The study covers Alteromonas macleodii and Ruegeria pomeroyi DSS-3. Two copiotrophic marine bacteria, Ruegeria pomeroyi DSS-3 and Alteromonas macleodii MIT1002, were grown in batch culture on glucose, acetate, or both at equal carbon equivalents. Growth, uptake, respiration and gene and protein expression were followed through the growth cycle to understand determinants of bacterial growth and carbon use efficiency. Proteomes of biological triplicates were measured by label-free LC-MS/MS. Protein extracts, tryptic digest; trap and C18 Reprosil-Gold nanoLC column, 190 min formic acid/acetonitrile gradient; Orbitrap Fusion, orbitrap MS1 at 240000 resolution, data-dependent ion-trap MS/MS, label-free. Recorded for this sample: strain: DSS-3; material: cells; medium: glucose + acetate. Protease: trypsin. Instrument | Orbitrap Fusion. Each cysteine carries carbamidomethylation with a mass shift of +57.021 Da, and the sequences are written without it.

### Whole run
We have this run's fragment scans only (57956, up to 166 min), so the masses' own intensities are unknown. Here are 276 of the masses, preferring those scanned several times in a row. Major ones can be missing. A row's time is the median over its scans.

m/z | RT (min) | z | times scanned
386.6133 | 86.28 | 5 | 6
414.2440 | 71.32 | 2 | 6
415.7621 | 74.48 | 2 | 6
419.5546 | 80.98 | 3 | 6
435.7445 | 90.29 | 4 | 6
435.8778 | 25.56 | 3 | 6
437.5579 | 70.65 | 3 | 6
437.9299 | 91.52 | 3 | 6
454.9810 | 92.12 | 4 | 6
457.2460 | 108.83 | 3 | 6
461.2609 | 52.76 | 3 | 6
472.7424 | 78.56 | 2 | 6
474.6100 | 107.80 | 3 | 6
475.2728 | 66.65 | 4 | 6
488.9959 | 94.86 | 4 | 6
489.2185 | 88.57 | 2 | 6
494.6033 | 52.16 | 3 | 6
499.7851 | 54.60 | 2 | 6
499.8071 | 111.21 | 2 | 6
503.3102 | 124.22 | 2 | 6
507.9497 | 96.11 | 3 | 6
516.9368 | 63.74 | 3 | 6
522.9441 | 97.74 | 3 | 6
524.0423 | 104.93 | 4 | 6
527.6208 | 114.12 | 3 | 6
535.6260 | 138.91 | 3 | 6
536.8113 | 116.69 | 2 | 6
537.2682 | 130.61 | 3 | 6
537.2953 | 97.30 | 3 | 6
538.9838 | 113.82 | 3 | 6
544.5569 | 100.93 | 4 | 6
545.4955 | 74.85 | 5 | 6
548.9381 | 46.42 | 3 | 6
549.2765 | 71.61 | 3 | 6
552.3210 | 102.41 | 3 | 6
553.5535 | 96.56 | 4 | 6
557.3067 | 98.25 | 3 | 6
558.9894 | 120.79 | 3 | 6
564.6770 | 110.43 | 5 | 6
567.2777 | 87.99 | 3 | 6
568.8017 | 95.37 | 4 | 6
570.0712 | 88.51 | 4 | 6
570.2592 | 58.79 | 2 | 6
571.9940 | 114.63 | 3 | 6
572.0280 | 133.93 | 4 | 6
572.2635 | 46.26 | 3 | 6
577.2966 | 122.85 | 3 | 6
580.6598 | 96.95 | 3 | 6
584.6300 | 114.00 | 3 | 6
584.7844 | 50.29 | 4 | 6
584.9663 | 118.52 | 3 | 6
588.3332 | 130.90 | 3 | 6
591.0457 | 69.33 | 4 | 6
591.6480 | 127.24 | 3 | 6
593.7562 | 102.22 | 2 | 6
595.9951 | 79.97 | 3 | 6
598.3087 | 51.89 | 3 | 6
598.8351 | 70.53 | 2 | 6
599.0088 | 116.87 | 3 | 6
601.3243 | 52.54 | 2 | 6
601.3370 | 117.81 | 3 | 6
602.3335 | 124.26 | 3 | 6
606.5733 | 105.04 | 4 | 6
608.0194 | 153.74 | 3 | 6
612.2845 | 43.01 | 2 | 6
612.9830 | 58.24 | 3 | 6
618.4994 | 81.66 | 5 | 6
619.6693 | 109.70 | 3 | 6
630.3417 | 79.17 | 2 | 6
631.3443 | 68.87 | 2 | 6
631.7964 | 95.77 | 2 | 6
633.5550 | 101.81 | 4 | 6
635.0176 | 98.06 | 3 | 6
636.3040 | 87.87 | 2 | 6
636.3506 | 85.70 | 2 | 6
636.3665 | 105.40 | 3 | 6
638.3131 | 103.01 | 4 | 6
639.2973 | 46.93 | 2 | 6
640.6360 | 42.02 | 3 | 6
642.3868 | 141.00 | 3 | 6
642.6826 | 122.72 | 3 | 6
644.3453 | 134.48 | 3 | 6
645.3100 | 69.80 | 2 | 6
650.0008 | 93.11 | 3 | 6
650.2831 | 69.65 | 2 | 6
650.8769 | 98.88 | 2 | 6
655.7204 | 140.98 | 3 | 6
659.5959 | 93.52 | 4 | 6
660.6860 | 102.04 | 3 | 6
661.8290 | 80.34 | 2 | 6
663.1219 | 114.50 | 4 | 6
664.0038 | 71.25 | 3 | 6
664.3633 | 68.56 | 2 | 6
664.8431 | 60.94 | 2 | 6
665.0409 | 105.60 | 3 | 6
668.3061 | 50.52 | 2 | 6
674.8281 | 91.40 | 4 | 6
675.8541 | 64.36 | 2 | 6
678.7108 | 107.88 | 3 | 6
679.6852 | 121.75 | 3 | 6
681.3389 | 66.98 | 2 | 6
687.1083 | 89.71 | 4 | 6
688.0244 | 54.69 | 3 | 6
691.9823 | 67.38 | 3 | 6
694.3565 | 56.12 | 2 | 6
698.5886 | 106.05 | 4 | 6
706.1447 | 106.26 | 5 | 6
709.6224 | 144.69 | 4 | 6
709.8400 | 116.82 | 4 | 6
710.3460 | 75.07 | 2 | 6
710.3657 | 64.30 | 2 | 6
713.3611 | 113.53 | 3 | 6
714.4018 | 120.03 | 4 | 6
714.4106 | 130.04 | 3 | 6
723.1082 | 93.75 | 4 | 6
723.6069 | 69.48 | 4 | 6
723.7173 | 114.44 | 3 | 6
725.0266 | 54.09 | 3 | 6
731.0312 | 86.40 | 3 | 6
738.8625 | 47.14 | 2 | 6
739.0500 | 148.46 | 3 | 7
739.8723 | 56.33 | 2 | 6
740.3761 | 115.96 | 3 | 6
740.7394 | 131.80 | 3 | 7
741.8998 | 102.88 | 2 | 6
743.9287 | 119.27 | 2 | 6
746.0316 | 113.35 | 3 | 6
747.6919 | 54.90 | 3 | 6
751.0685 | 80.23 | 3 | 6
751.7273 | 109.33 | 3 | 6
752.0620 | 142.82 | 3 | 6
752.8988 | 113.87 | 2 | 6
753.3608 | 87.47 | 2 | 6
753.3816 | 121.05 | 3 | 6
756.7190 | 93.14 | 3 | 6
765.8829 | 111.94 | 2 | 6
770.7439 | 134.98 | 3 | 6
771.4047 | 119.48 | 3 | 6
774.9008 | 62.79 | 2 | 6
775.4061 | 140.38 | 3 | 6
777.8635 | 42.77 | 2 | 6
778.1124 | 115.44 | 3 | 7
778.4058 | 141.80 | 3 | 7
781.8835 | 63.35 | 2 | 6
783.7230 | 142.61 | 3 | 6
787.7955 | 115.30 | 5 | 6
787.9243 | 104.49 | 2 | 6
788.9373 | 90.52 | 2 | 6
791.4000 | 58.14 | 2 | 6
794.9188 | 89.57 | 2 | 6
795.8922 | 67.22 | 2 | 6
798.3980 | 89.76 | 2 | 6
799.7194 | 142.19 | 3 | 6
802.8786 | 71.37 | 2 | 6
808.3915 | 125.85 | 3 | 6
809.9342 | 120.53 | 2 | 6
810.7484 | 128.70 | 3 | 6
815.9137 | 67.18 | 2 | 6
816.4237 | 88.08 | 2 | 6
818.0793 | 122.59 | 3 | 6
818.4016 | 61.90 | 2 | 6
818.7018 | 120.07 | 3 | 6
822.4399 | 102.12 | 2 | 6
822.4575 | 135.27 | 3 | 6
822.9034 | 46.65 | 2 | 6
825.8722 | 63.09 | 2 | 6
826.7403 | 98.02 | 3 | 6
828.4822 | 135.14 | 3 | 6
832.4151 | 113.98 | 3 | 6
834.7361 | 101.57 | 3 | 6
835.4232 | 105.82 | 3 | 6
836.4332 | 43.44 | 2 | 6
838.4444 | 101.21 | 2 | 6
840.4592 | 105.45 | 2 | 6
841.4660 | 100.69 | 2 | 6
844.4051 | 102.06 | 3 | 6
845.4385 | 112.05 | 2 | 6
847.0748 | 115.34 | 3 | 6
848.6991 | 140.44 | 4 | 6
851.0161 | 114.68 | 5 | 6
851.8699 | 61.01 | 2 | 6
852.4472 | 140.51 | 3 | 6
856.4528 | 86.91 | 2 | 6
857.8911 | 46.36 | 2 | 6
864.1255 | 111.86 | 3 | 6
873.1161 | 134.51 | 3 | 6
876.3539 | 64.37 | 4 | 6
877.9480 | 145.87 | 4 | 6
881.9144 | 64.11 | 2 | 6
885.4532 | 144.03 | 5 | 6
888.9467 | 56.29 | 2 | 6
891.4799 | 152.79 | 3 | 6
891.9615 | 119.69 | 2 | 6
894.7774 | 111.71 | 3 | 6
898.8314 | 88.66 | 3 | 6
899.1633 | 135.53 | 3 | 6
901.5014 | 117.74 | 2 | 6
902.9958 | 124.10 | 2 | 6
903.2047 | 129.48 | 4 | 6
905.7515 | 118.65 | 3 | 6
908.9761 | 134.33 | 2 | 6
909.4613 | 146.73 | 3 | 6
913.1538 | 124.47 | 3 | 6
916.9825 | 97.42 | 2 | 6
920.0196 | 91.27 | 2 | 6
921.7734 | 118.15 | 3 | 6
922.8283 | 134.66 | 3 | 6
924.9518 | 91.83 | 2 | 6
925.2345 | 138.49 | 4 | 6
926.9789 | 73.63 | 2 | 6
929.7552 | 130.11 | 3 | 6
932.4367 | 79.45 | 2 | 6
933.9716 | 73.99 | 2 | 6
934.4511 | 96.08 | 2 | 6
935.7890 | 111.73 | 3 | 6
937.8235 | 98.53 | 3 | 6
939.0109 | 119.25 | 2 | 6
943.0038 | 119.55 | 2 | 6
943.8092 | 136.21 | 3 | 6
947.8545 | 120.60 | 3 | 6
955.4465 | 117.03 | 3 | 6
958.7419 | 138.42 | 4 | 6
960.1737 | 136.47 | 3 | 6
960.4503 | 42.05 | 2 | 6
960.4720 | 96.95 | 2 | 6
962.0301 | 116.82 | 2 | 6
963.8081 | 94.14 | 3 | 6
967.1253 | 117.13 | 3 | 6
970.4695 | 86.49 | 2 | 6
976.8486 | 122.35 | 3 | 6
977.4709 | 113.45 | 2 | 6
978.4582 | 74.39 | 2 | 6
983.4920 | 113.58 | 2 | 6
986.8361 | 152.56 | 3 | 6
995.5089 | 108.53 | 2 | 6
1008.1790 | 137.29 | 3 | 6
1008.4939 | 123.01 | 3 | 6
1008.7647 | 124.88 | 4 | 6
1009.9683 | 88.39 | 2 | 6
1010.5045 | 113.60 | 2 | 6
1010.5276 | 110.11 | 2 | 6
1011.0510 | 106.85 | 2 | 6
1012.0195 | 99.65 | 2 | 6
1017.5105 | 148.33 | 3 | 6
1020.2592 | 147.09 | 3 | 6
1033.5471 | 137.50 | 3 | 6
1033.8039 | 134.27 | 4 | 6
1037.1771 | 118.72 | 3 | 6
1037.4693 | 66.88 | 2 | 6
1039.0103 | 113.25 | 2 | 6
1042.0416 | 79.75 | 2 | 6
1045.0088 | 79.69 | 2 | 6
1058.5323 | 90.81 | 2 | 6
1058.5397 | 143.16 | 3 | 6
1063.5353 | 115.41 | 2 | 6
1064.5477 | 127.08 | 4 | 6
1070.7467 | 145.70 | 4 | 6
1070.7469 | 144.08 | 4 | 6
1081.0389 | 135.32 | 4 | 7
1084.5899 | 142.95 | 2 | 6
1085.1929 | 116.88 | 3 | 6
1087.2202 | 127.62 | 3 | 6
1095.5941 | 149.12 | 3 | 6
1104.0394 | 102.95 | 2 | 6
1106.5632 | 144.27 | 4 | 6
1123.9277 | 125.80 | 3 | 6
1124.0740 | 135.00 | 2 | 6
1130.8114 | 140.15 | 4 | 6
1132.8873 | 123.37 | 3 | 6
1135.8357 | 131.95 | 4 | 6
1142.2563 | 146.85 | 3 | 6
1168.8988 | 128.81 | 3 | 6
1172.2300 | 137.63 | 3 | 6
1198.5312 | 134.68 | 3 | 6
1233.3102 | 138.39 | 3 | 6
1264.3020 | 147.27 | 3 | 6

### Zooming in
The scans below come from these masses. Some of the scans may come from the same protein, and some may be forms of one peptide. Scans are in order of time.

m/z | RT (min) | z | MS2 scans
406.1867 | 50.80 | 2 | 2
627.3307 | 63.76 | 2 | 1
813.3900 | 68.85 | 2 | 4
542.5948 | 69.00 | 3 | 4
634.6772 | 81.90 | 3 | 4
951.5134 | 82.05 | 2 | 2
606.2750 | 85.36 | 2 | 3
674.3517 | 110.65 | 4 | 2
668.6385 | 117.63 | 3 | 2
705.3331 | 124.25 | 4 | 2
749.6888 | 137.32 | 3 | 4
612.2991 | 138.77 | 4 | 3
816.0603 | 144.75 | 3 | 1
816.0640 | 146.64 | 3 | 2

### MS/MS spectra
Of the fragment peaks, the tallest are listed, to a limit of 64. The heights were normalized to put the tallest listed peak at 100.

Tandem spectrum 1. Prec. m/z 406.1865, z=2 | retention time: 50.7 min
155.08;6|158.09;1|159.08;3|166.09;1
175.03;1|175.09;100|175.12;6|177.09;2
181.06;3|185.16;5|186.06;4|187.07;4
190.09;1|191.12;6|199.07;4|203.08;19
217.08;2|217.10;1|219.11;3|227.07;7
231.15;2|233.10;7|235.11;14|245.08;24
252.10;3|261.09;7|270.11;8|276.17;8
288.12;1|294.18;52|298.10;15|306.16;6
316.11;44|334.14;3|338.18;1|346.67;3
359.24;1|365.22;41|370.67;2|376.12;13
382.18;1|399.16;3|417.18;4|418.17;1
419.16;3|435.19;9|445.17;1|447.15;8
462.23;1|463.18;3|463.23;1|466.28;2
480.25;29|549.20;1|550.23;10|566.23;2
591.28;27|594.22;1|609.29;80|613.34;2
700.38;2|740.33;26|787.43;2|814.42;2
Rank 1: AMEDAFK (0.99)
Matched peaks: y2 at 294.18 | y3 at 365.22 | y4 at 480.25 | y5 at 609.29 | y6 at 740.33 | y6^2+ at 370.67 | b2 at 203.08 | b4 at 447.15 | y2-H2O at 276.17 | y4-H2O at 462.23 | y5-H2O at 591.28 | a2 at 175.09 | a4 at 419.16 | DA-CO internal at 159.08 | DA internal at 187.07 | AF-CO internal at 191.12 | ED-CO internal at 217.08 | AF internal at 219.11 | ED-H2O internal at 227.07 | ME-CO internal at 233.10 | ED internal at 245.08 | ME internal at 261.09 | EDA-H2O internal at 298.10 | EDA internal at 316.11 | DAF internal at 334.14 | MED internal at 376.12 | EDAF internal at 463.18

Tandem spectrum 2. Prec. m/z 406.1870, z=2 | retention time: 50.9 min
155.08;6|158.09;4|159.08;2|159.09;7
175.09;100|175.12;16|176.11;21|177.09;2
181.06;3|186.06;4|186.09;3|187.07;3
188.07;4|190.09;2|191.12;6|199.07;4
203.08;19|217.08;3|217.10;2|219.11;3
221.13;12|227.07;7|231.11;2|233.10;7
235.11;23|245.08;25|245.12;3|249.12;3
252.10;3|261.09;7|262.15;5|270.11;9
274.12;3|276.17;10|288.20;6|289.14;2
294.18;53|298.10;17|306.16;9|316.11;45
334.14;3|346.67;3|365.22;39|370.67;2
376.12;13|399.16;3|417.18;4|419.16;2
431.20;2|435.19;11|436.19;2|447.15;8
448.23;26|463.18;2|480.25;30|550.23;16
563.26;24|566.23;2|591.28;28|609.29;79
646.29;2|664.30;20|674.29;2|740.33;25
The same precursor as scan 1 and at about the same time. The peaks in common include scan 1's b2, b4, y2, y3, y4, y5, y6 and y6^2+.
Rank 1: AMEDAFK (0.99)
Matched peaks: y2 at 294.18 | y3 at 365.22 | y4 at 480.25 | y5 at 609.29 | y6 at 740.33 | y6^2+ at 370.67 | b2 at 203.08 | b4 at 447.15 | y2-H2O at 276.17 | y5-H2O at 591.28 | a2 at 175.09 | a4 at 419.16 | DA-CO internal at 159.08 | DA internal at 187.07 | AF-CO internal at 191.12 | ED-CO internal at 217.08 | AF internal at 219.11 | ED-H2O internal at 227.07 | ME-CO internal at 233.10 | ED internal at 245.08 | ME internal at 261.09 | EDA-H2O internal at 298.10 | EDA internal at 316.11 | DAF internal at 334.14 | MED internal at 376.12 | EDAF internal at 463.18

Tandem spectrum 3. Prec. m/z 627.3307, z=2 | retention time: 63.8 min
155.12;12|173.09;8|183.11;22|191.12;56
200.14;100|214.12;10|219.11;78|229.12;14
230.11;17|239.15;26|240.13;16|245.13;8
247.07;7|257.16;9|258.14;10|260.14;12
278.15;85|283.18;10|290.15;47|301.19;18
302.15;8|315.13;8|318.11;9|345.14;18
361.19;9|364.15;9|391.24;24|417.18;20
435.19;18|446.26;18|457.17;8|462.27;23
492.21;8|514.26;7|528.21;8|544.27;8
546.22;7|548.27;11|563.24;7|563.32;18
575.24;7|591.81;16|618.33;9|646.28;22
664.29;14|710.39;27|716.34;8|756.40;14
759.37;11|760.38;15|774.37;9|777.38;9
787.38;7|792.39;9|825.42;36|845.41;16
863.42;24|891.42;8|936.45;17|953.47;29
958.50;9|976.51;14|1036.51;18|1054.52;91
Rank 1: AKTQDFTAIMK (0.99)
Matched peaks: y2 at 278.15 | y3 at 391.24 | y4 at 462.27 | y5 at 563.32 | y6 at 710.39 | y7 at 825.42 | y8 at 953.47 | y9 at 1054.52 | y10^2+ at 591.81 | b2 at 200.14 | b3 at 301.19 | b5 at 544.27 | b7 at 792.39 | b8 at 863.42 | b9 at 976.51 | y2-H2O at 260.14 | y8-NH3 at 936.45 | y9-H2O at 1036.51 | b2-NH3 at 183.11 | b3-H2O at 283.18 | b8-H2O at 845.41 | b9-H2O at 958.50 | precursor-H2O^2+ at 618.33 | TA internal at 173.09 | TQ internal at 230.11 | TQD internal at 345.14 | DFT internal at 364.15 | DFTA internal at 435.19 | TQDF internal at 492.21
Probably mixed in: FAAAMDAQKAEV, charge 2, m/z 626.31; its peaks: b2 at 219.11 | b3 at 290.15 | b4 at 361.19 | y4 at 446.26 | y7 at 760.38 | y8 at 891.42

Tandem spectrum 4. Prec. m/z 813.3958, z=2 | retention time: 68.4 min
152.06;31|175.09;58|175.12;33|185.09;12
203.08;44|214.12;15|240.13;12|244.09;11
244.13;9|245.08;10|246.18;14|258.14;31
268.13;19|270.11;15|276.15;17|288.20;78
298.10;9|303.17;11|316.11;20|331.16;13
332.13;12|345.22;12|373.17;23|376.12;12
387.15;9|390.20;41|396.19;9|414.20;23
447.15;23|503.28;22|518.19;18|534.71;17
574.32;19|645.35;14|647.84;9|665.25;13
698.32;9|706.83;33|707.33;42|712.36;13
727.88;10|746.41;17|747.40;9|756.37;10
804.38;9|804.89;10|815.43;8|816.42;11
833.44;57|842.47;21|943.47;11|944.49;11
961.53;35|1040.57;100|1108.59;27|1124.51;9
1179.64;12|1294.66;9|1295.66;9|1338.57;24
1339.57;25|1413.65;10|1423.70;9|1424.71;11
Against scan 2, the neutral mass is about 814.42 Da heavier. Shared peaks include scan 2's b2 and b4. Shifted by that mass: scan 2's y2 to 1108.59 (y10 here), y3 to 1179.64 (y11 here), y4 to 1294.66 (y12 here), y5 to 1423.70 (y13 here).
Rank 1: AMEDAFKSTAALNEK (0.99)
Matched peaks: y2 at 276.15 | y3 at 390.20 | y4 at 503.28 | y5 at 574.32 | y6 at 645.35 | y7 at 746.41 | y8 at 833.44 | y9 at 961.53 | y10 at 1108.59 | y11 at 1179.64 | y12 at 1294.66 | y12^2+ at 647.84 | y13 at 1423.70 | y13^2+ at 712.36 | b2 at 203.08 | b3 at 332.13 | b4 at 447.15 | b5 at 518.19 | b6 at 665.25 | y2-H2O at 258.14 | y3-NH3 at 373.17 | y8-H2O at 815.43 | y8-NH3 at 816.42 | y9-NH3 at 944.49 | a2 at 175.09 | precursor-H2O^2+ at 804.38 | precursor-NH3^2+ at 804.89 | NE internal at 244.09 | TAA internal at 244.13 | ED internal at 245.08 | EDA-H2O internal at 298.10 | EDA internal at 316.11 | STAA internal at 331.16 | MED internal at 376.12 | y12 M+1 at 1295.66 | y13 M+1 at 1424.71

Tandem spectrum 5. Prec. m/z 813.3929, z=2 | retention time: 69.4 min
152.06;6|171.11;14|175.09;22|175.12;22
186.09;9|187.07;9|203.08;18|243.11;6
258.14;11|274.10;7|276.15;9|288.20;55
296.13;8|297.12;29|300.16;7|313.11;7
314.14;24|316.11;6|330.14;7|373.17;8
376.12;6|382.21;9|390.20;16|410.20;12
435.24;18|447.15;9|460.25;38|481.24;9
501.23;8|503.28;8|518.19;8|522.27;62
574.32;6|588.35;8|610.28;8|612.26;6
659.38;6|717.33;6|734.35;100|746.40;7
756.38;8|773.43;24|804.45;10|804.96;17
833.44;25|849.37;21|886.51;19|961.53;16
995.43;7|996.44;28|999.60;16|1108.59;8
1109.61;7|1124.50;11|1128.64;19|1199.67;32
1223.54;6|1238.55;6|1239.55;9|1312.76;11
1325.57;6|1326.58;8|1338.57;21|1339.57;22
Same precursor as scan 4. Shared peaks include that scan's y2, y3, y4, y5, y7, y8, y9 and y10.
Rank 1: AMEDAFKSTAALNEK (0.99)
Matched peaks: y2 at 276.15 | y3 at 390.20 | y4 at 503.28 | y5 at 574.32 | y7 at 746.40 | y8 at 833.44 | y9 at 961.53 | y10 at 1108.59 | b2 at 203.08 | b4 at 447.15 | b5 at 518.19 | y2-H2O at 258.14 | y3-NH3 at 373.17 | b12-NH3^2+ at 610.28 | a2 at 175.09
Probably mixed in: LGESNQFDPDSPYR, charge 2, m/z 812.86; its peaks: b2 at 171.11 | y1 at 175.12 | b3 at 300.16 | y3 at 435.24 | b5 at 501.23 | y4 at 522.27 | y6 at 734.35 | y7 at 849.37 | y8 at 996.44 | y9 at 1124.50 | y10 at 1238.55 | y11 at 1325.57

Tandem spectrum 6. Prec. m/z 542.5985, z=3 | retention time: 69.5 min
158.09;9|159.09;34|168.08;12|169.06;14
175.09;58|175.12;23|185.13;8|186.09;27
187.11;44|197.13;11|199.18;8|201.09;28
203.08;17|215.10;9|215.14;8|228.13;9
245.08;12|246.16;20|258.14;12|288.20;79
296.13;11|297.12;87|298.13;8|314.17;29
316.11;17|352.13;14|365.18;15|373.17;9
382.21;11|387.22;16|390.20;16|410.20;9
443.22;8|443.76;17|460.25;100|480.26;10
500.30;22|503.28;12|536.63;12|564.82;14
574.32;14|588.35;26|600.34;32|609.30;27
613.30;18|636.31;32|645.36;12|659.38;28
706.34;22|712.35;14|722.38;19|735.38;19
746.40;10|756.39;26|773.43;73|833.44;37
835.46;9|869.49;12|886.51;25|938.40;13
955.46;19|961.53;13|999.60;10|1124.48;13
The same neutral mass as scan 5, at another charge and at about the same time. Recurring here: that scan's b2, y3, y4, y5, y7, y8 and y9.
Rank 1: AMEDAFKSTAALNEK (0.99)
Matched peaks: y3 at 390.20 | y4 at 503.28 | y5 at 574.32 | y6 at 645.36 | y7 at 746.40 | y8 at 833.44 | y9 at 961.53 | y13^2+ at 712.35 | b2 at 203.08 | y2-H2O at 258.14 | y3-NH3 at 373.17 | a2 at 175.09
Probably mixed in: QGQIAELINAKPTSR, charge 3, m/z 542.64; its peaks: y1 at 175.12 | b2 at 186.09 | y4 at 460.25 | y5 at 588.35 | y6 at 659.38 | y7 at 773.43 | y8 at 886.51 | y9 at 999.60

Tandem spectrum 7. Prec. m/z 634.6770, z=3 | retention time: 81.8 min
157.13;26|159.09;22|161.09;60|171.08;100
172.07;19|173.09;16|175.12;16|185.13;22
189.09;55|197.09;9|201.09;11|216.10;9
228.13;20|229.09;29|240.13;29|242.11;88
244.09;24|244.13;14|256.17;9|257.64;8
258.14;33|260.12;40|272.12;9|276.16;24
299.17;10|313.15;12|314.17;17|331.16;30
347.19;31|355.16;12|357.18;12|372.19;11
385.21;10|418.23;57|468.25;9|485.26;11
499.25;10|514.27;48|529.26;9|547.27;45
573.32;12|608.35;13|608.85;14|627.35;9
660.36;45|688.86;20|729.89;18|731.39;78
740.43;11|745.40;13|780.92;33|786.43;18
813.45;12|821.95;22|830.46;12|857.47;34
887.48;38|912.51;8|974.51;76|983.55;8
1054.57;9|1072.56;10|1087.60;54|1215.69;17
Rank 1: STAALNEKLSGVALEAAEK (0.99)
Matched peaks: y2 at 276.16 | y3 at 347.19 | y4 at 418.23 | y5 at 547.27 | y6 at 660.36 | y7 at 731.39 | y8 at 830.46 | y9 at 887.48 | y10 at 974.51 | y11 at 1087.60 | y12 at 1215.69 | y12^2+ at 608.35 | y14^2+ at 729.89 | y15^2+ at 786.43 | y16^2+ at 821.95 | y17^2+ at 857.47 | b2 at 189.09 | b3 at 260.12 | b4 at 331.16 | b11 at 1072.56 | y2-H2O at 258.14 | y5-H2O at 529.26 | b2-H2O at 171.08 | b3-H2O at 242.11 | b4-H2O at 313.15 | a2 at 161.09 | AL-CO internal at 157.13 | TA internal at 173.09 | AL internal at 185.13 | EA internal at 201.09 | NE-CO internal at 216.10 | LN internal at 228.13 | NE internal at 244.09 | TAA internal at 244.13 | AAL internal at 256.17 | EAA internal at 272.12 | ALN internal at 299.17 | ALE internal at 314.17 | LNE internal at 357.18 | NEK internal at 372.19 | ALEA internal at 385.21 | y12^2+ M+1 at 608.85

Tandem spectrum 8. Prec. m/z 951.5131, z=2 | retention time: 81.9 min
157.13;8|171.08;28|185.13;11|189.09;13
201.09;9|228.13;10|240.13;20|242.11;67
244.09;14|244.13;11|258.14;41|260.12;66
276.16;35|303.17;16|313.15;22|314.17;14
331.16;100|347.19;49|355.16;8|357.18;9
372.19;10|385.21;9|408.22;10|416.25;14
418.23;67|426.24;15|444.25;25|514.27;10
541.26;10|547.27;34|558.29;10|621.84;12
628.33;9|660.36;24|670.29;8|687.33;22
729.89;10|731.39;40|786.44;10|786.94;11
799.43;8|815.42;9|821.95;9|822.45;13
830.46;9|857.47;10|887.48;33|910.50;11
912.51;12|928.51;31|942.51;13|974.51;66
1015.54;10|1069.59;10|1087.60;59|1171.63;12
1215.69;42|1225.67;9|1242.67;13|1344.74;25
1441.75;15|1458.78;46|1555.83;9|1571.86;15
Same neutral mass as scan 7, in a different charge state and at about the same time. Shared peaks include scan 7's y9, y10, y11, y12, y14^2+, y15^2+, y16^2+ and y17^2+.
Rank 1: STAALNEKLSGVALEAAEK (0.99)
Matched peaks: y2 at 276.16 | y3 at 347.19 | y4 at 418.23 | y5 at 547.27 | y6 at 660.36 | y7 at 731.39 | y8 at 830.46 | y9 at 887.48 | y10 at 974.51 | y11 at 1087.60 | y12 at 1215.69 | y13 at 1344.74 | y14 at 1458.78 | y14^2+ at 729.89 | y15 at 1571.86 | y15^2+ at 786.44 | y16^2+ at 821.95 | y17^2+ at 857.47 | b2 at 189.09 | b3 at 260.12 | b4 at 331.16 | b5 at 444.25 | b6 at 558.29 | b7 at 687.33 | b8 at 815.42 | b9 at 928.51 | b10 at 1015.54 | b12 at 1171.63 | b13 at 1242.67 | b13^2+ at 621.84 | b16 at 1555.83 | y2-H2O at 258.14 | y11-H2O at 1069.59 | y14-NH3 at 1441.75 | b2-H2O at 171.08 | b3-H2O at 242.11 | b4-H2O at 313.15 | b5-H2O at 426.24 | b6-NH3 at 541.26 | b9-H2O at 910.50 | a4 at 303.17 | a5 at 416.25 | precursor-H2O^2+ at 942.51 | AL-CO internal at 157.13 | AL internal at 185.13 | EA internal at 201.09 | LN internal at 228.13 | NE internal at 244.09 | TAA internal at 244.13 | ALE internal at 314.17 | LNE internal at 357.18 | NEK internal at 372.19 | ALEA internal at 385.21 | y15^2+ M+1 at 786.94 | y16^2+ M+1 at 822.45

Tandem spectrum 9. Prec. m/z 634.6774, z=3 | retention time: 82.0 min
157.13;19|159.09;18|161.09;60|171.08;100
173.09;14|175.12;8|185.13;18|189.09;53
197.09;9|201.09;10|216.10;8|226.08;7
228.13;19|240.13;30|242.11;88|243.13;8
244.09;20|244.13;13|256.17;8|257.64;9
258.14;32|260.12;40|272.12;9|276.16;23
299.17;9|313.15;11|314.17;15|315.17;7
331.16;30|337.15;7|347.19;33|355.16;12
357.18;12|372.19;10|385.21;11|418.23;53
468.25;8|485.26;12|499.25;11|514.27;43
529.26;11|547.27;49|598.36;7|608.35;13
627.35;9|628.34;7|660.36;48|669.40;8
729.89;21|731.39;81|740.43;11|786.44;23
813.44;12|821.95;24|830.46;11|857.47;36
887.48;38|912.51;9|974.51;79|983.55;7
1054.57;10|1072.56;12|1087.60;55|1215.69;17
Same precursor as scan 7 and at about the same time. Recurring here: that scan's y10, y11, y12, y12^2+, y14^2+, y15^2+, y16^2+ and y17^2+.
Rank 1: STAALNEKLSGVALEAAEK (0.99)
Matched peaks: y2 at 276.16 | y3 at 347.19 | y4 at 418.23 | y5 at 547.27 | y6 at 660.36 | y7 at 731.39 | y8 at 830.46 | y9 at 887.48 | y10 at 974.51 | y11 at 1087.60 | y12 at 1215.69 | y12^2+ at 608.35 | y14^2+ at 729.89 | y15^2+ at 786.44 | y16^2+ at 821.95 | y17^2+ at 857.47 | b2 at 189.09 | b3 at 260.12 | b4 at 331.16 | b11 at 1072.56 | y2-H2O at 258.14 | y5-H2O at 529.26 | b2-H2O at 171.08 | b3-H2O at 242.11 | b4-H2O at 313.15 | a2 at 161.09 | AL-CO internal at 157.13 | TA internal at 173.09 | AL internal at 185.13 | EA internal at 201.09 | NE-CO internal at 216.10 | NE-H2O internal at 226.08 | LN internal at 228.13 | LE internal at 243.13 | NE internal at 244.09 | TAA internal at 244.13 | AAL internal at 256.17 | EAA internal at 272.12 | ALN internal at 299.17 | ALE internal at 314.17 | SGVA internal at 315.17 | LNE internal at 357.18 | NEK internal at 372.19 | ALEA internal at 385.21

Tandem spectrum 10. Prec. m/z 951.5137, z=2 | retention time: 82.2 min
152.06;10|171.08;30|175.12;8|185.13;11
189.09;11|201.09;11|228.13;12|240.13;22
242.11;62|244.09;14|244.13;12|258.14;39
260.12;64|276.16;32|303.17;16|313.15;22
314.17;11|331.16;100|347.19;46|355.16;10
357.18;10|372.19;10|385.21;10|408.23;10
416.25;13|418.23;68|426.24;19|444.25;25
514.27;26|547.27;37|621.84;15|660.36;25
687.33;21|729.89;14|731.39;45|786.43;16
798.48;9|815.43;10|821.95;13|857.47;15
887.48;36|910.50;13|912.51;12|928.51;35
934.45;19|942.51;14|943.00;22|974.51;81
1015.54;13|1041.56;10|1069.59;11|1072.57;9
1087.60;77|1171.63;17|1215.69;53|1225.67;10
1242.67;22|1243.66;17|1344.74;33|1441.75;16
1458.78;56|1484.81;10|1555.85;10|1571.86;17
The same precursor as scan 8 and at about the same time. Recurring here: scan 8's y12, y13, y14, y14^2+, y15, y15^2+, y16^2+ and y17^2+.
Rank 1: STAALNEKLSGVALEAAEK (0.99)
Matched peaks: y2 at 276.16 | y3 at 347.19 | y4 at 418.23 | y5 at 547.27 | y6 at 660.36 | y7 at 731.39 | y9 at 887.48 | y10 at 974.51 | y11 at 1087.60 | y12 at 1215.69 | y13 at 1344.74 | y14 at 1458.78 | y14^2+ at 729.89 | y15 at 1571.86 | y15^2+ at 786.43 | y16^2+ at 821.95 | y17^2+ at 857.47 | b2 at 189.09 | b3 at 260.12 | b4 at 331.16 | b5 at 444.25 | b7 at 687.33 | b8 at 815.43 | b9 at 928.51 | b10 at 1015.54 | b11 at 1072.57 | b12 at 1171.63 | b13 at 1242.67 | b13^2+ at 621.84 | b15 at 1484.81 | y2-H2O at 258.14 | y11-H2O at 1069.59 | y14-NH3 at 1441.75 | b2-H2O at 171.08 | b3-H2O at 242.11 | b4-H2O at 313.15 | b5-H2O at 426.24 | b9-H2O at 910.50 | a4 at 303.17 | a5 at 416.25 | precursor-H2O^2+ at 942.51 | precursor-NH3^2+ at 943.00 | AL internal at 185.13 | EA internal at 201.09 | LN internal at 228.13 | NE internal at 244.09 | TAA internal at 244.13 | ALE internal at 314.17 | LNE internal at 357.18 | NEK internal at 372.19 | ALEA internal at 385.21

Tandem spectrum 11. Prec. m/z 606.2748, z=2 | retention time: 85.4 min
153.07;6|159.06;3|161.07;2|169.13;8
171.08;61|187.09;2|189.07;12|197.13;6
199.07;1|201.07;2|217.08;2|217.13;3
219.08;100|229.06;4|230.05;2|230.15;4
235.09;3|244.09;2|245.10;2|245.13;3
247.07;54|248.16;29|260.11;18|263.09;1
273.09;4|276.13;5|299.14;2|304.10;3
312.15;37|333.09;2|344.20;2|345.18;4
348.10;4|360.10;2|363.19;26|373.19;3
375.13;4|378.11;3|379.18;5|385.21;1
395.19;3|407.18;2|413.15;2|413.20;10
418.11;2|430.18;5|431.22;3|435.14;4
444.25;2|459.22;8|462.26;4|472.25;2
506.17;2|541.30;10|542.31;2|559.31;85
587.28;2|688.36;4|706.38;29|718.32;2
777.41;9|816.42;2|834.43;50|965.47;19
Rank 1: DMMGAFPVDTK (0.99)
Matched peaks: y2 at 248.16 | y3 at 363.19 | y4 at 462.26 | y5 at 559.31 | y6 at 706.38 | y7 at 777.41 | y8 at 834.43 | y9 at 965.47 | b2 at 247.07 | b3 at 378.11 | b4 at 435.14 | b5 at 506.17 | y2-H2O at 230.15 | y3-H2O at 345.18 | y5-H2O at 541.30 | y6-H2O at 688.36 | y8-H2O at 816.42 | b2-H2O at 229.06 | b3-H2O at 360.10 | a2 at 219.08 | MG-CO internal at 161.07 | PV-CO internal at 169.13 | MG internal at 189.07 | PV internal at 197.13 | DT-H2O internal at 199.07 | DT internal at 217.08 | FP-CO internal at 217.13 | FP internal at 245.13 | MGA internal at 260.11 | GAF internal at 276.13 | PVD internal at 312.15 | FPV internal at 344.20 | GAFP internal at 373.19 | MGAF internal at 407.18 | PVDT internal at 413.20 | FPVD internal at 459.22

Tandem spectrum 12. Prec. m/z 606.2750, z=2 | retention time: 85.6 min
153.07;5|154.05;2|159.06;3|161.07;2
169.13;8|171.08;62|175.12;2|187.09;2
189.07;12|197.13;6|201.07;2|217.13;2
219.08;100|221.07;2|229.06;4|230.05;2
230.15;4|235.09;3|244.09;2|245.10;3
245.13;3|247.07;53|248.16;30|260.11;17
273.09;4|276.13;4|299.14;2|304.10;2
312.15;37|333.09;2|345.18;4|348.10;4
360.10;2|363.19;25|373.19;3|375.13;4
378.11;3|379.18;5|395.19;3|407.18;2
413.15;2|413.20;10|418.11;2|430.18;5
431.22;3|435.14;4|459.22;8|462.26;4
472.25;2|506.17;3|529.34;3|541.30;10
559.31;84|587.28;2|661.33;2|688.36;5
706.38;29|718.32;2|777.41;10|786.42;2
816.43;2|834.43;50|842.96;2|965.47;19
The same precursor as scan 11 and at about the same time. Recurring here: that scan's y2, y3, y4, y5, y6, y7, y8 and y9.
Rank 1: DMMGAFPVDTK (0.99)
Matched peaks: y2 at 248.16 | y3 at 363.19 | y4 at 462.26 | y5 at 559.31 | y6 at 706.38 | y7 at 777.41 | y8 at 834.43 | y9 at 965.47 | b2 at 247.07 | b3 at 378.11 | b4 at 435.14 | b5 at 506.17 | y2-H2O at 230.15 | y3-H2O at 345.18 | y5-H2O at 541.30 | y6-H2O at 688.36 | y8-H2O at 816.43 | b2-H2O at 229.06 | b3-H2O at 360.10 | a2 at 219.08 | MG-CO internal at 161.07 | PV-CO internal at 169.13 | MG internal at 189.07 | PV internal at 197.13 | FP-CO internal at 217.13 | FP internal at 245.13 | MGA internal at 260.11 | GAF internal at 276.13 | PVD internal at 312.15 | GAFP internal at 373.19 | MGAF internal at 407.18 | PVDT internal at 413.20 | FPVD internal at 459.22

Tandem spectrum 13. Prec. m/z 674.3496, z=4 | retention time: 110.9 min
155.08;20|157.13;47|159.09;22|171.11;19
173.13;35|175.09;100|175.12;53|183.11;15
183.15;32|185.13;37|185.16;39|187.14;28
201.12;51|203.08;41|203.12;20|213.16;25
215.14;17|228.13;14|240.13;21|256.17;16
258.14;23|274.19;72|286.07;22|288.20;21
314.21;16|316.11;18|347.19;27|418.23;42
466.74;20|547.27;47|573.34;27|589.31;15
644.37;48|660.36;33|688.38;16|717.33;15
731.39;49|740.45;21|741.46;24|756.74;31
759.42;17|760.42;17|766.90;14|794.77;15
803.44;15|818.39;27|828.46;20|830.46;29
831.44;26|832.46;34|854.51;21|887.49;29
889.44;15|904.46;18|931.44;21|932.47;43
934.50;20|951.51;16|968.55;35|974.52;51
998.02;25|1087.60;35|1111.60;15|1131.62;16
Compared with scan 10, this peptide measures about 792.36 Da heavier. The peaks in common include that scan's y3, y4, y5, y6, y7, y9, y10 and y11.
Rank 1: AMEDAFKSTAALNEKLSGVALEAAEK (0.90)
Matched peaks: y3 at 347.19 | y4 at 418.23 | y5 at 547.27 | y6 at 660.36 | y7 at 731.39 | y8 at 830.46 | y9 at 887.49 | y10 at 974.52 | y11 at 1087.60 | y19^2+ at 951.51 | y24^3+ at 831.44 | b2 at 203.08 | b17^2+ at 904.46 | y2-H2O at 258.14 | a2 at 175.09 | GVA internal at 228.13 | EDA internal at 316.11
Probably mixed in: ALAAEGSAAFYGGPIAADIVR, charge 3, m/z 674.02; its peaks: y1 at 175.12 | b2 at 185.13 | b3 at 256.17 | y2 at 274.19 | y5 at 573.34 | y6 at 644.37 | y8 at 854.51 | b10 at 889.44 | y10 at 968.55 | y11 at 1131.62

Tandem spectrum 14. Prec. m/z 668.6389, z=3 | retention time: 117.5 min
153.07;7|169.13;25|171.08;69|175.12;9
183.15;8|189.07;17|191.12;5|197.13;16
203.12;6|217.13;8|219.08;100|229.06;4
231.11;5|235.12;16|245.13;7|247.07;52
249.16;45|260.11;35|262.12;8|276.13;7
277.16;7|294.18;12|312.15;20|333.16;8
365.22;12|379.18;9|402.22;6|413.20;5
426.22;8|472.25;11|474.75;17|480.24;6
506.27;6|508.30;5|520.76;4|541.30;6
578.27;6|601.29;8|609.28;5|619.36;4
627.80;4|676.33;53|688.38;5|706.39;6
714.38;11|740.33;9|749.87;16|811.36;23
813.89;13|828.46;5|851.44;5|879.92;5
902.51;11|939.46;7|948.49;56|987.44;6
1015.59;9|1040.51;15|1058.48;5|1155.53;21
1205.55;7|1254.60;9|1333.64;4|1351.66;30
Compared with scan 12, the neutral mass is about 792.36 Da heavier. The peaks in common include scan 12's b2. Moved by the same mass: scan 12's y2 to 1040.51 (y9 here), y3 to 1155.53 (y10 here), y4 to 1254.60 (y11 here), y5 to 1351.66 (y12 here).
Rank 1: DMMGAFPVDTKAMEDAFK (0.90)
Matched peaks: y2 at 294.18 | y3 at 365.22 | y4 at 480.24 | y5 at 609.28 | y6 at 740.33 | y7 at 811.36 | y8 at 939.46 | y9 at 1040.51 | y9^2+ at 520.76 | y10 at 1155.53 | y10^2+ at 578.27 | y11 at 1254.60 | y11^2+ at 627.80 | y12 at 1351.66 | y12^2+ at 676.33 | y13^2+ at 749.87 | y15^2+ at 813.89 | b2 at 247.07 | y2-NH3 at 277.16 | y12-H2O at 1333.64 | b2-H2O at 229.06 | a2 at 219.08 | PV-CO internal at 169.13 | MG internal at 189.07 | PV internal at 197.13 | FP-CO internal at 217.13 | FP internal at 245.13 | MGA internal at 260.11 | GAF internal at 276.13 | PVD internal at 312.15 | PVDT internal at 413.20 | PVDTK internal at 541.30

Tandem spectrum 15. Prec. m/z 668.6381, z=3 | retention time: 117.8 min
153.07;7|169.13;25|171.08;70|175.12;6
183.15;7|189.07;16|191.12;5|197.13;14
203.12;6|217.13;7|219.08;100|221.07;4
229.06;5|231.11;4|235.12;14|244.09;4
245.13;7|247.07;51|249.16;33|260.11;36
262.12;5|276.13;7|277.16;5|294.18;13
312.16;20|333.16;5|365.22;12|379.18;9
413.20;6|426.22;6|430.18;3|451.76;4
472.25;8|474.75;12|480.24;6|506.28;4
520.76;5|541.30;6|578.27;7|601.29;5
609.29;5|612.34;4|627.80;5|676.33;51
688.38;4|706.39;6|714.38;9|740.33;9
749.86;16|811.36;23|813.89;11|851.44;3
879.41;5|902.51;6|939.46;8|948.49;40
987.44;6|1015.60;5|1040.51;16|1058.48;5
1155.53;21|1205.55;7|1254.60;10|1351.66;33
The same precursor as scan 14 and at about the same time. Shared peaks include scan 14's y10, y10^2+, y11, y11^2+, y12, y12^2+, y13^2+ and y15^2+.
Rank 1: DMMGAFPVDTKAMEDAFK (0.99)
Matched peaks: y2 at 294.18 | y3 at 365.22 | y4 at 480.24 | y5 at 609.29 | y6 at 740.33 | y7 at 811.36 | y8 at 939.46 | y9 at 1040.51 | y9^2+ at 520.76 | y10 at 1155.53 | y10^2+ at 578.27 | y11 at 1254.60 | y11^2+ at 627.80 | y12 at 1351.66 | y12^2+ at 676.33 | y13^2+ at 749.86 | y15^2+ at 813.89 | y16^2+ at 879.41 | b2 at 247.07 | y2-NH3 at 277.16 | b2-H2O at 229.06 | a2 at 219.08 | PV-CO internal at 169.13 | MG internal at 189.07 | PV internal at 197.13 | FP-CO internal at 217.13 | FP internal at 245.13 | MGA internal at 260.11 | GAF internal at 276.13 | PVD internal at 312.16 | PVDT internal at 413.20 | PVDTK internal at 541.30 | PVDTKA internal at 612.34

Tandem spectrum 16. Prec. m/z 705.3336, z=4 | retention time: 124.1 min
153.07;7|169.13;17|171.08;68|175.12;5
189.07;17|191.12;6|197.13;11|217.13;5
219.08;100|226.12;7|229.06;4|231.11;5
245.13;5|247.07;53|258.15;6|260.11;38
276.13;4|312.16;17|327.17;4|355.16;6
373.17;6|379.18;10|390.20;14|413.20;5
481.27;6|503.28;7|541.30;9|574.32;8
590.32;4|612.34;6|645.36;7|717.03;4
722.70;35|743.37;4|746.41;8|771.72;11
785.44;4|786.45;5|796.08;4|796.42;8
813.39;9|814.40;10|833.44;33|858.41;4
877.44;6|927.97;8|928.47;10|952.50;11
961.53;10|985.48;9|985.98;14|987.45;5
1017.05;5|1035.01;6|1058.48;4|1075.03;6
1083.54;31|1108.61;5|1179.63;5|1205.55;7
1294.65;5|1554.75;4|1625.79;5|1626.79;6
Relative to scan 14, this peptide measures about 814.41 Da heavier. Recurring here: that scan's b2. Shifted by that mass: scan 14's y2 to 1108.61 (y10 here), y3 to 1179.63 (y11 here), y4 to 1294.65 (y12 here), y6 to 1554.75 (y14 here), y7 to 1625.79 (y15 here).
Rank 1: DMMGAFPVDTKAMEDAFKSTAALNEK (0.99)
Matched peaks: y3 at 390.20 | y4 at 503.28 | y5 at 574.32 | y6 at 645.36 | y7 at 746.41 | y8 at 833.44 | y9 at 961.53 | y9^2+ at 481.27 | y10 at 1108.61 | y11 at 1179.63 | y11^2+ at 590.32 | y12 at 1294.65 | y14 at 1554.75 | y15 at 1625.79 | y15^2+ at 813.39 | y16^2+ at 877.44 | y17^2+ at 927.97 | y18^2+ at 985.48 | y19^2+ at 1035.01 | y20^2+ at 1083.54 | y20^3+ at 722.70 | y21^3+ at 771.72 | y23^3+ at 814.40 | b2 at 247.07 | y2-H2O at 258.15 | y3-NH3 at 373.17 | y20-NH3^2+ at 1075.03 | b2-H2O at 229.06 | a2 at 219.08 | PV-CO internal at 169.13 | MG internal at 189.07 | PV internal at 197.13 | FP-CO internal at 217.13 | FP internal at 245.13 | MGA internal at 260.11 | PVD internal at 312.16 | PVDT internal at 413.20 | PVDTK internal at 541.30 | PVDTKA internal at 612.34 | y17^2+ M+1 at 928.47 | y18^2+ M+1 at 985.98 | y15 M+1 at 1626.79

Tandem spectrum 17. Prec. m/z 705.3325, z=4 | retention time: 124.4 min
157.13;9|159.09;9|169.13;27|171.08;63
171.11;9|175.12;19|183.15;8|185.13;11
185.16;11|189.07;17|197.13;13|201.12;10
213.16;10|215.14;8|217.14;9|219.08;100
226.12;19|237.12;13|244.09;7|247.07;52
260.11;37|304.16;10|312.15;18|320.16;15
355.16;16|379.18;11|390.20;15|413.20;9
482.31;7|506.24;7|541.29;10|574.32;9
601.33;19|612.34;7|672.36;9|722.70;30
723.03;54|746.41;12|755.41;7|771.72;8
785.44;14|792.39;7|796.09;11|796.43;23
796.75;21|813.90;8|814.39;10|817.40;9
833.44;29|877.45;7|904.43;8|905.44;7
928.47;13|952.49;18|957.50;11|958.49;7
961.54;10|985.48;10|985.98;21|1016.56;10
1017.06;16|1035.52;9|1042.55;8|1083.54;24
The same precursor as scan 16 and at about the same time. Shared peaks include scan 16's y8, y9, y16^2+, y18^2+, y20^2+, y20^3+, y21^3+ and y23^3+.
Rank 1: DMMGAFPVDTKAMEDAFKSTAALNEK (0.90)
Matched peaks: y3 at 390.20 | y5 at 574.32 | y7 at 746.41 | y8 at 833.44 | y9 at 961.54 | y16^2+ at 877.45 | y18^2+ at 985.48 | y20^2+ at 1083.54 | y20^3+ at 722.70 | y21^3+ at 771.72 | y23^3+ at 814.39 | b2 at 247.07 | a2 at 219.08 | MGA internal at 260.11 | PVD internal at 312.15 | PVDT internal at 413.20 | PVDTK internal at 541.29 | y20^3+ M+1 at 723.03 | y18^2+ M+1 at 985.98

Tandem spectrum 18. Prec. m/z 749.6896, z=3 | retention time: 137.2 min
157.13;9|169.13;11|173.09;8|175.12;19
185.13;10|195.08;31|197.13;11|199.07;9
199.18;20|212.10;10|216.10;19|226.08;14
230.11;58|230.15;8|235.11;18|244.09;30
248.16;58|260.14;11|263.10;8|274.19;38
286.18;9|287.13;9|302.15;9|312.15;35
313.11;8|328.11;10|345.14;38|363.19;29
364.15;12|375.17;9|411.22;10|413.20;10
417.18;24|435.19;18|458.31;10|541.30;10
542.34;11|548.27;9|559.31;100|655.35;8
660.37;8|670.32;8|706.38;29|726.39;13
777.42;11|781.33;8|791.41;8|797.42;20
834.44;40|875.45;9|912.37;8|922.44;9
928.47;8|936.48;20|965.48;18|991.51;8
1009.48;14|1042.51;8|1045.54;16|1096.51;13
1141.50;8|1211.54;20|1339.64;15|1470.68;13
Relative to scan 12, this peptide measures about 1035.51 Da heavier. Shared peaks include that scan's y2, y3, y5, y6, y7, y8 and y9.
Rank 1: TQDFTAIMKDMMGAFPVDTK (0.99)
Matched peaks: y2 at 248.16 | y3 at 363.19 | y5 at 559.31 | y6 at 706.38 | y7 at 777.42 | y8 at 834.44 | y9 at 965.48 | y10 at 1096.51 | y11 at 1211.54 | y12 at 1339.64 | y12^2+ at 670.32 | y13 at 1470.68 | y18^2+ at 1009.48 | b2 at 230.11 | b3 at 345.14 | y2-H2O at 230.15 | y3-H2O^2+ at 173.09 | y5-H2O at 541.30 | b2-H2O at 212.10 | b3-NH3 at 328.11 | AI-CO internal at 157.13 | PV-CO internal at 169.13 | AI internal at 185.13 | PV internal at 197.13 | DF-CO internal at 235.11 | MK internal at 260.14 | DF internal at 263.10 | TAI internal at 286.18 | PVD internal at 312.15 | DFT internal at 364.15 | MKD internal at 375.17 | PVDT internal at 413.20 | DFTA internal at 435.19
Probably mixed in: NESAQLVESMLNHMSDALVR, charge 3, m/z 748.70; its peaks: y1 at 175.12 | b2 at 244.09 | y2 at 274.19 | y4 at 458.31 | y6 at 660.37 | y7 at 791.41 | y8 at 928.47 | y9 at 1042.51

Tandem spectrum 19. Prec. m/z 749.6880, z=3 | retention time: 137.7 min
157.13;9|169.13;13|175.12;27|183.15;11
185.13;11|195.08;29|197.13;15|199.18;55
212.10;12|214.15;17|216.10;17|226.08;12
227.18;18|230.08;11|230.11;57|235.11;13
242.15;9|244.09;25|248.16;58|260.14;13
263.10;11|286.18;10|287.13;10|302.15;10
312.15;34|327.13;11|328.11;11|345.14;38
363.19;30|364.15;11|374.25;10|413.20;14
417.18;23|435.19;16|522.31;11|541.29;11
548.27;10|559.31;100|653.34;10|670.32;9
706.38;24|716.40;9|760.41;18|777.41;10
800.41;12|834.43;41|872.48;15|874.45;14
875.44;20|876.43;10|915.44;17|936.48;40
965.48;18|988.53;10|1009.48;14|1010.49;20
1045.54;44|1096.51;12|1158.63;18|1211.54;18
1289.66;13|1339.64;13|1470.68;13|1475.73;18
Same precursor as scan 18. Recurring here: that scan's y8, y9, y10, y11, y12, y12^2+, y13 and y18^2+.
Rank 1: TQDFTAIMKDMMGAFPVDTK (0.99)
Matched peaks: y2 at 248.16 | y3 at 363.19 | y5 at 559.31 | y6 at 706.38 | y7 at 777.41 | y8 at 834.43 | y9 at 965.48 | y10 at 1096.51 | y11 at 1211.54 | y12 at 1339.64 | y12^2+ at 670.32 | y13 at 1470.68 | y18^2+ at 1009.48 | b2 at 230.11 | b3 at 345.14 | y5-H2O at 541.29 | b2-H2O at 212.10 | b3-H2O at 327.13 | b3-NH3 at 328.11 | TAI internal at 286.18 | PVD internal at 312.15 | DFT internal at 364.15 | PVDT internal at 413.20 | DFTA internal at 435.19
Probably mixed in: ILGSEGTLGEMLGLDAEWAKR, charge 3, m/z 749.39; its peaks: y1 at 175.12 | b2 at 227.18 | y6 at 760.41 | y7 at 875.44 | y9 at 1045.54 | y10 at 1158.63 | y11 at 1289.66 | y13 at 1475.73

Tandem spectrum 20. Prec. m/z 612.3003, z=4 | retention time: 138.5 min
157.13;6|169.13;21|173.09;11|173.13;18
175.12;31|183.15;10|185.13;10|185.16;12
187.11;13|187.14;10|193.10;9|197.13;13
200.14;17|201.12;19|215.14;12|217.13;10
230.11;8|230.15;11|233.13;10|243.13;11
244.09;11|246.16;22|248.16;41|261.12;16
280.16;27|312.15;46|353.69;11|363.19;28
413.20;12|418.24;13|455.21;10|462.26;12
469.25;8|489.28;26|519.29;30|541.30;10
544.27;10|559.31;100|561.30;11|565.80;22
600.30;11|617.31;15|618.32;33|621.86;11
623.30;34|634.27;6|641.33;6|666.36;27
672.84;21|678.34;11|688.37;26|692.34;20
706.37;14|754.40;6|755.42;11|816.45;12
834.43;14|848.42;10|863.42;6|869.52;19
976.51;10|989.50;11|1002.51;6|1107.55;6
Relative to scan 18, the neutral mass is about 199.13 Da heavier. Recurring here: scan 18's y2, y3, y5, y6 and y8. Shifted by that mass: scan 18's b3 to 544.27 (b5 here).
Rank 1: AKTQDFTAIMKDMMGAFPVDTK (0.99)
Matched peaks: y2 at 248.16 | y3 at 363.19 | y4 at 462.26 | y5 at 559.31 | y5^2+ at 280.16 | y6 at 706.37 | y6^2+ at 353.69 | y8 at 834.43 | b2 at 200.14 | b5 at 544.27 | b8 at 863.42 | b9 at 976.51 | b10 at 1107.55 | b11^2+ at 618.32 | y2-H2O at 230.15 | y3-H2O^2+ at 173.09 | y5-H2O at 541.30 | y6-H2O at 688.37 | PVD internal at 312.15 | PVDT internal at 413.20

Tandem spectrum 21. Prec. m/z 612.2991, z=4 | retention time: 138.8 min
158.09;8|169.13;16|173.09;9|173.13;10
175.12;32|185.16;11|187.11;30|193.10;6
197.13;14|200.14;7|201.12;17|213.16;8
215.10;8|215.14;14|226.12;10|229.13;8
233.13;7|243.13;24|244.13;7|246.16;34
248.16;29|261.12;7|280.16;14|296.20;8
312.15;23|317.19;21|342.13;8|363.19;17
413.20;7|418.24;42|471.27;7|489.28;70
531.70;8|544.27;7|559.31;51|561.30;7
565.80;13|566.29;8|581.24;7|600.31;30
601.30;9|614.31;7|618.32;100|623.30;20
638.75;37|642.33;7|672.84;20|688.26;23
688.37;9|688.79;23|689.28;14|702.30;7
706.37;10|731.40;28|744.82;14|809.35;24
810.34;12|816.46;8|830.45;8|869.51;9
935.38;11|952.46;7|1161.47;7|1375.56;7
The same precursor as scan 20 and at about the same time. Recurring here: that scan's b2, b5, b11^2+, y2, y3, y5, y5^2+ and y6.
Rank 1: AKTQDFTAIMKDMMGAFPVDTK (0.90)
Matched peaks: y2 at 248.16 | y3 at 363.19 | y5 at 559.31 | y5^2+ at 280.16 | y6 at 706.37 | b2 at 200.14 | b5 at 544.27 | b11^2+ at 618.32 | y3-H2O^2+ at 173.09 | PVD internal at 312.15 | PVDT internal at 413.20

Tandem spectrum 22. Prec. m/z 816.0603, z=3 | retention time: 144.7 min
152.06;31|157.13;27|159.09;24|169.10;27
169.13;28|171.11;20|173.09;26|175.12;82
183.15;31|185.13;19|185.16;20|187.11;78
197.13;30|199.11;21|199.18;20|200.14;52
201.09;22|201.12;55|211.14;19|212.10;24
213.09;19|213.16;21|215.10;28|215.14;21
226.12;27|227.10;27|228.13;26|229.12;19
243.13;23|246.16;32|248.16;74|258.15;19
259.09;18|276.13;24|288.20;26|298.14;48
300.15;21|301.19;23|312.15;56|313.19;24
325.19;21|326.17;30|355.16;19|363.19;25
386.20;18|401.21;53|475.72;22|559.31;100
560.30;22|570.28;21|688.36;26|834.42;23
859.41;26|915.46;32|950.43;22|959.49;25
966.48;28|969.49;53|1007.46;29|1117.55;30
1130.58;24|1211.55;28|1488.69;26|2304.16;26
The same neutral mass as scan 21, in a different charge state, but 6 min later. Shared peaks include scan 21's b2, y2, y3 and y5.
Rank 1: AKTQDFTAIMKDMMGAFPVDTK (0.90)
Matched peaks: y2 at 248.16 | y3 at 363.19 | y5 at 559.31 | y8 at 834.42 | y11 at 1211.55 | b2 at 200.14 | b3 at 301.19 | y3-H2O^2+ at 173.09 | y6-H2O at 688.36 | b9-NH3 at 959.49 | GAF internal at 276.13 | PVD internal at 312.15

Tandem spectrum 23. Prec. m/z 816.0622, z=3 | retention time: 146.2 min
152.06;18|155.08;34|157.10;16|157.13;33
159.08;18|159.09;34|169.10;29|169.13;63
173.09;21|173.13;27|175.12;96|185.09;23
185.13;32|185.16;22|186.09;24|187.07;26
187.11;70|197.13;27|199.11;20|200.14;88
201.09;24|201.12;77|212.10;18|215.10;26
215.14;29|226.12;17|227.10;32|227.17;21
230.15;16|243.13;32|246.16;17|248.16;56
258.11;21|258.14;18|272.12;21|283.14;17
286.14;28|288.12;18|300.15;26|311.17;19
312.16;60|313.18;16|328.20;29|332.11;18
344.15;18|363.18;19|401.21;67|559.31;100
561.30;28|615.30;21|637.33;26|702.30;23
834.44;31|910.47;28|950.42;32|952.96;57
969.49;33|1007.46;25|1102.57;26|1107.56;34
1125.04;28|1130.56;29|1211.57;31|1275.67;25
The same neutral mass as scan 21, at another charge, but 7 min later. Shared peaks include that scan's b2, y2, y3 and y5.
Rank 1: AKTQDFTAIMKDMMGAFPVDTK (0.90)
Matched peaks: y2 at 248.16 | y3 at 363.18 | y5 at 559.31 | y8 at 834.44 | y11 at 1211.57 | b2 at 200.14 | b10 at 1107.56 | y2-H2O at 230.15 | y3-H2O^2+ at 173.09

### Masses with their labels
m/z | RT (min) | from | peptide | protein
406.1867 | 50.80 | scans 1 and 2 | AMEDAFK | phaP
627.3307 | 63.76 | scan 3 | AKTQDFTAIMK | phaP
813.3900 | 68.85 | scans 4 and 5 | AMEDAFKSTAALNEK | phaP
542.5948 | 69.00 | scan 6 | AMEDAFKSTAALNEK | phaP
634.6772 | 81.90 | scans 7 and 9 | STAALNEKLSGVALEAAEK | phaP
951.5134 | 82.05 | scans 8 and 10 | STAALNEKLSGVALEAAEK | phaP
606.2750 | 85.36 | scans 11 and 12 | DMMGAFPVDTK | phaP
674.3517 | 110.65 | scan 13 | AMEDAFKSTAALNEKLSGVALEAAEK | phaP
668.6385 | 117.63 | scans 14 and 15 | DMMGAFPVDTKAMEDAFK | phaP
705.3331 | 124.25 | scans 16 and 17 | DMMGAFPVDTKAMEDAFKSTAALNEK | phaP
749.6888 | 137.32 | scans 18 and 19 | TQDFTAIMKDMMGAFPVDTK | phaP
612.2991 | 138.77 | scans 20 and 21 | AKTQDFTAIMKDMMGAFPVDTK | phaP
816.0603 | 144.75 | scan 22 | AKTQDFTAIMKDMMGAFPVDTK | phaP
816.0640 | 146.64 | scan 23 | AKTQDFTAIMKDMMGAFPVDTK | phaP

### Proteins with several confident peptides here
- Scans 1, 2, 3, 4, 5, 6, 7, 8, 9, 10, 11, 12, 13, 14, 15, 16, 17, 18, 19, 20, 21, 22 and 23: 10 peptides of Phasin, PhaP (phaP, Q5LTW7). These scans cover residues 2-49 of its 148 residues.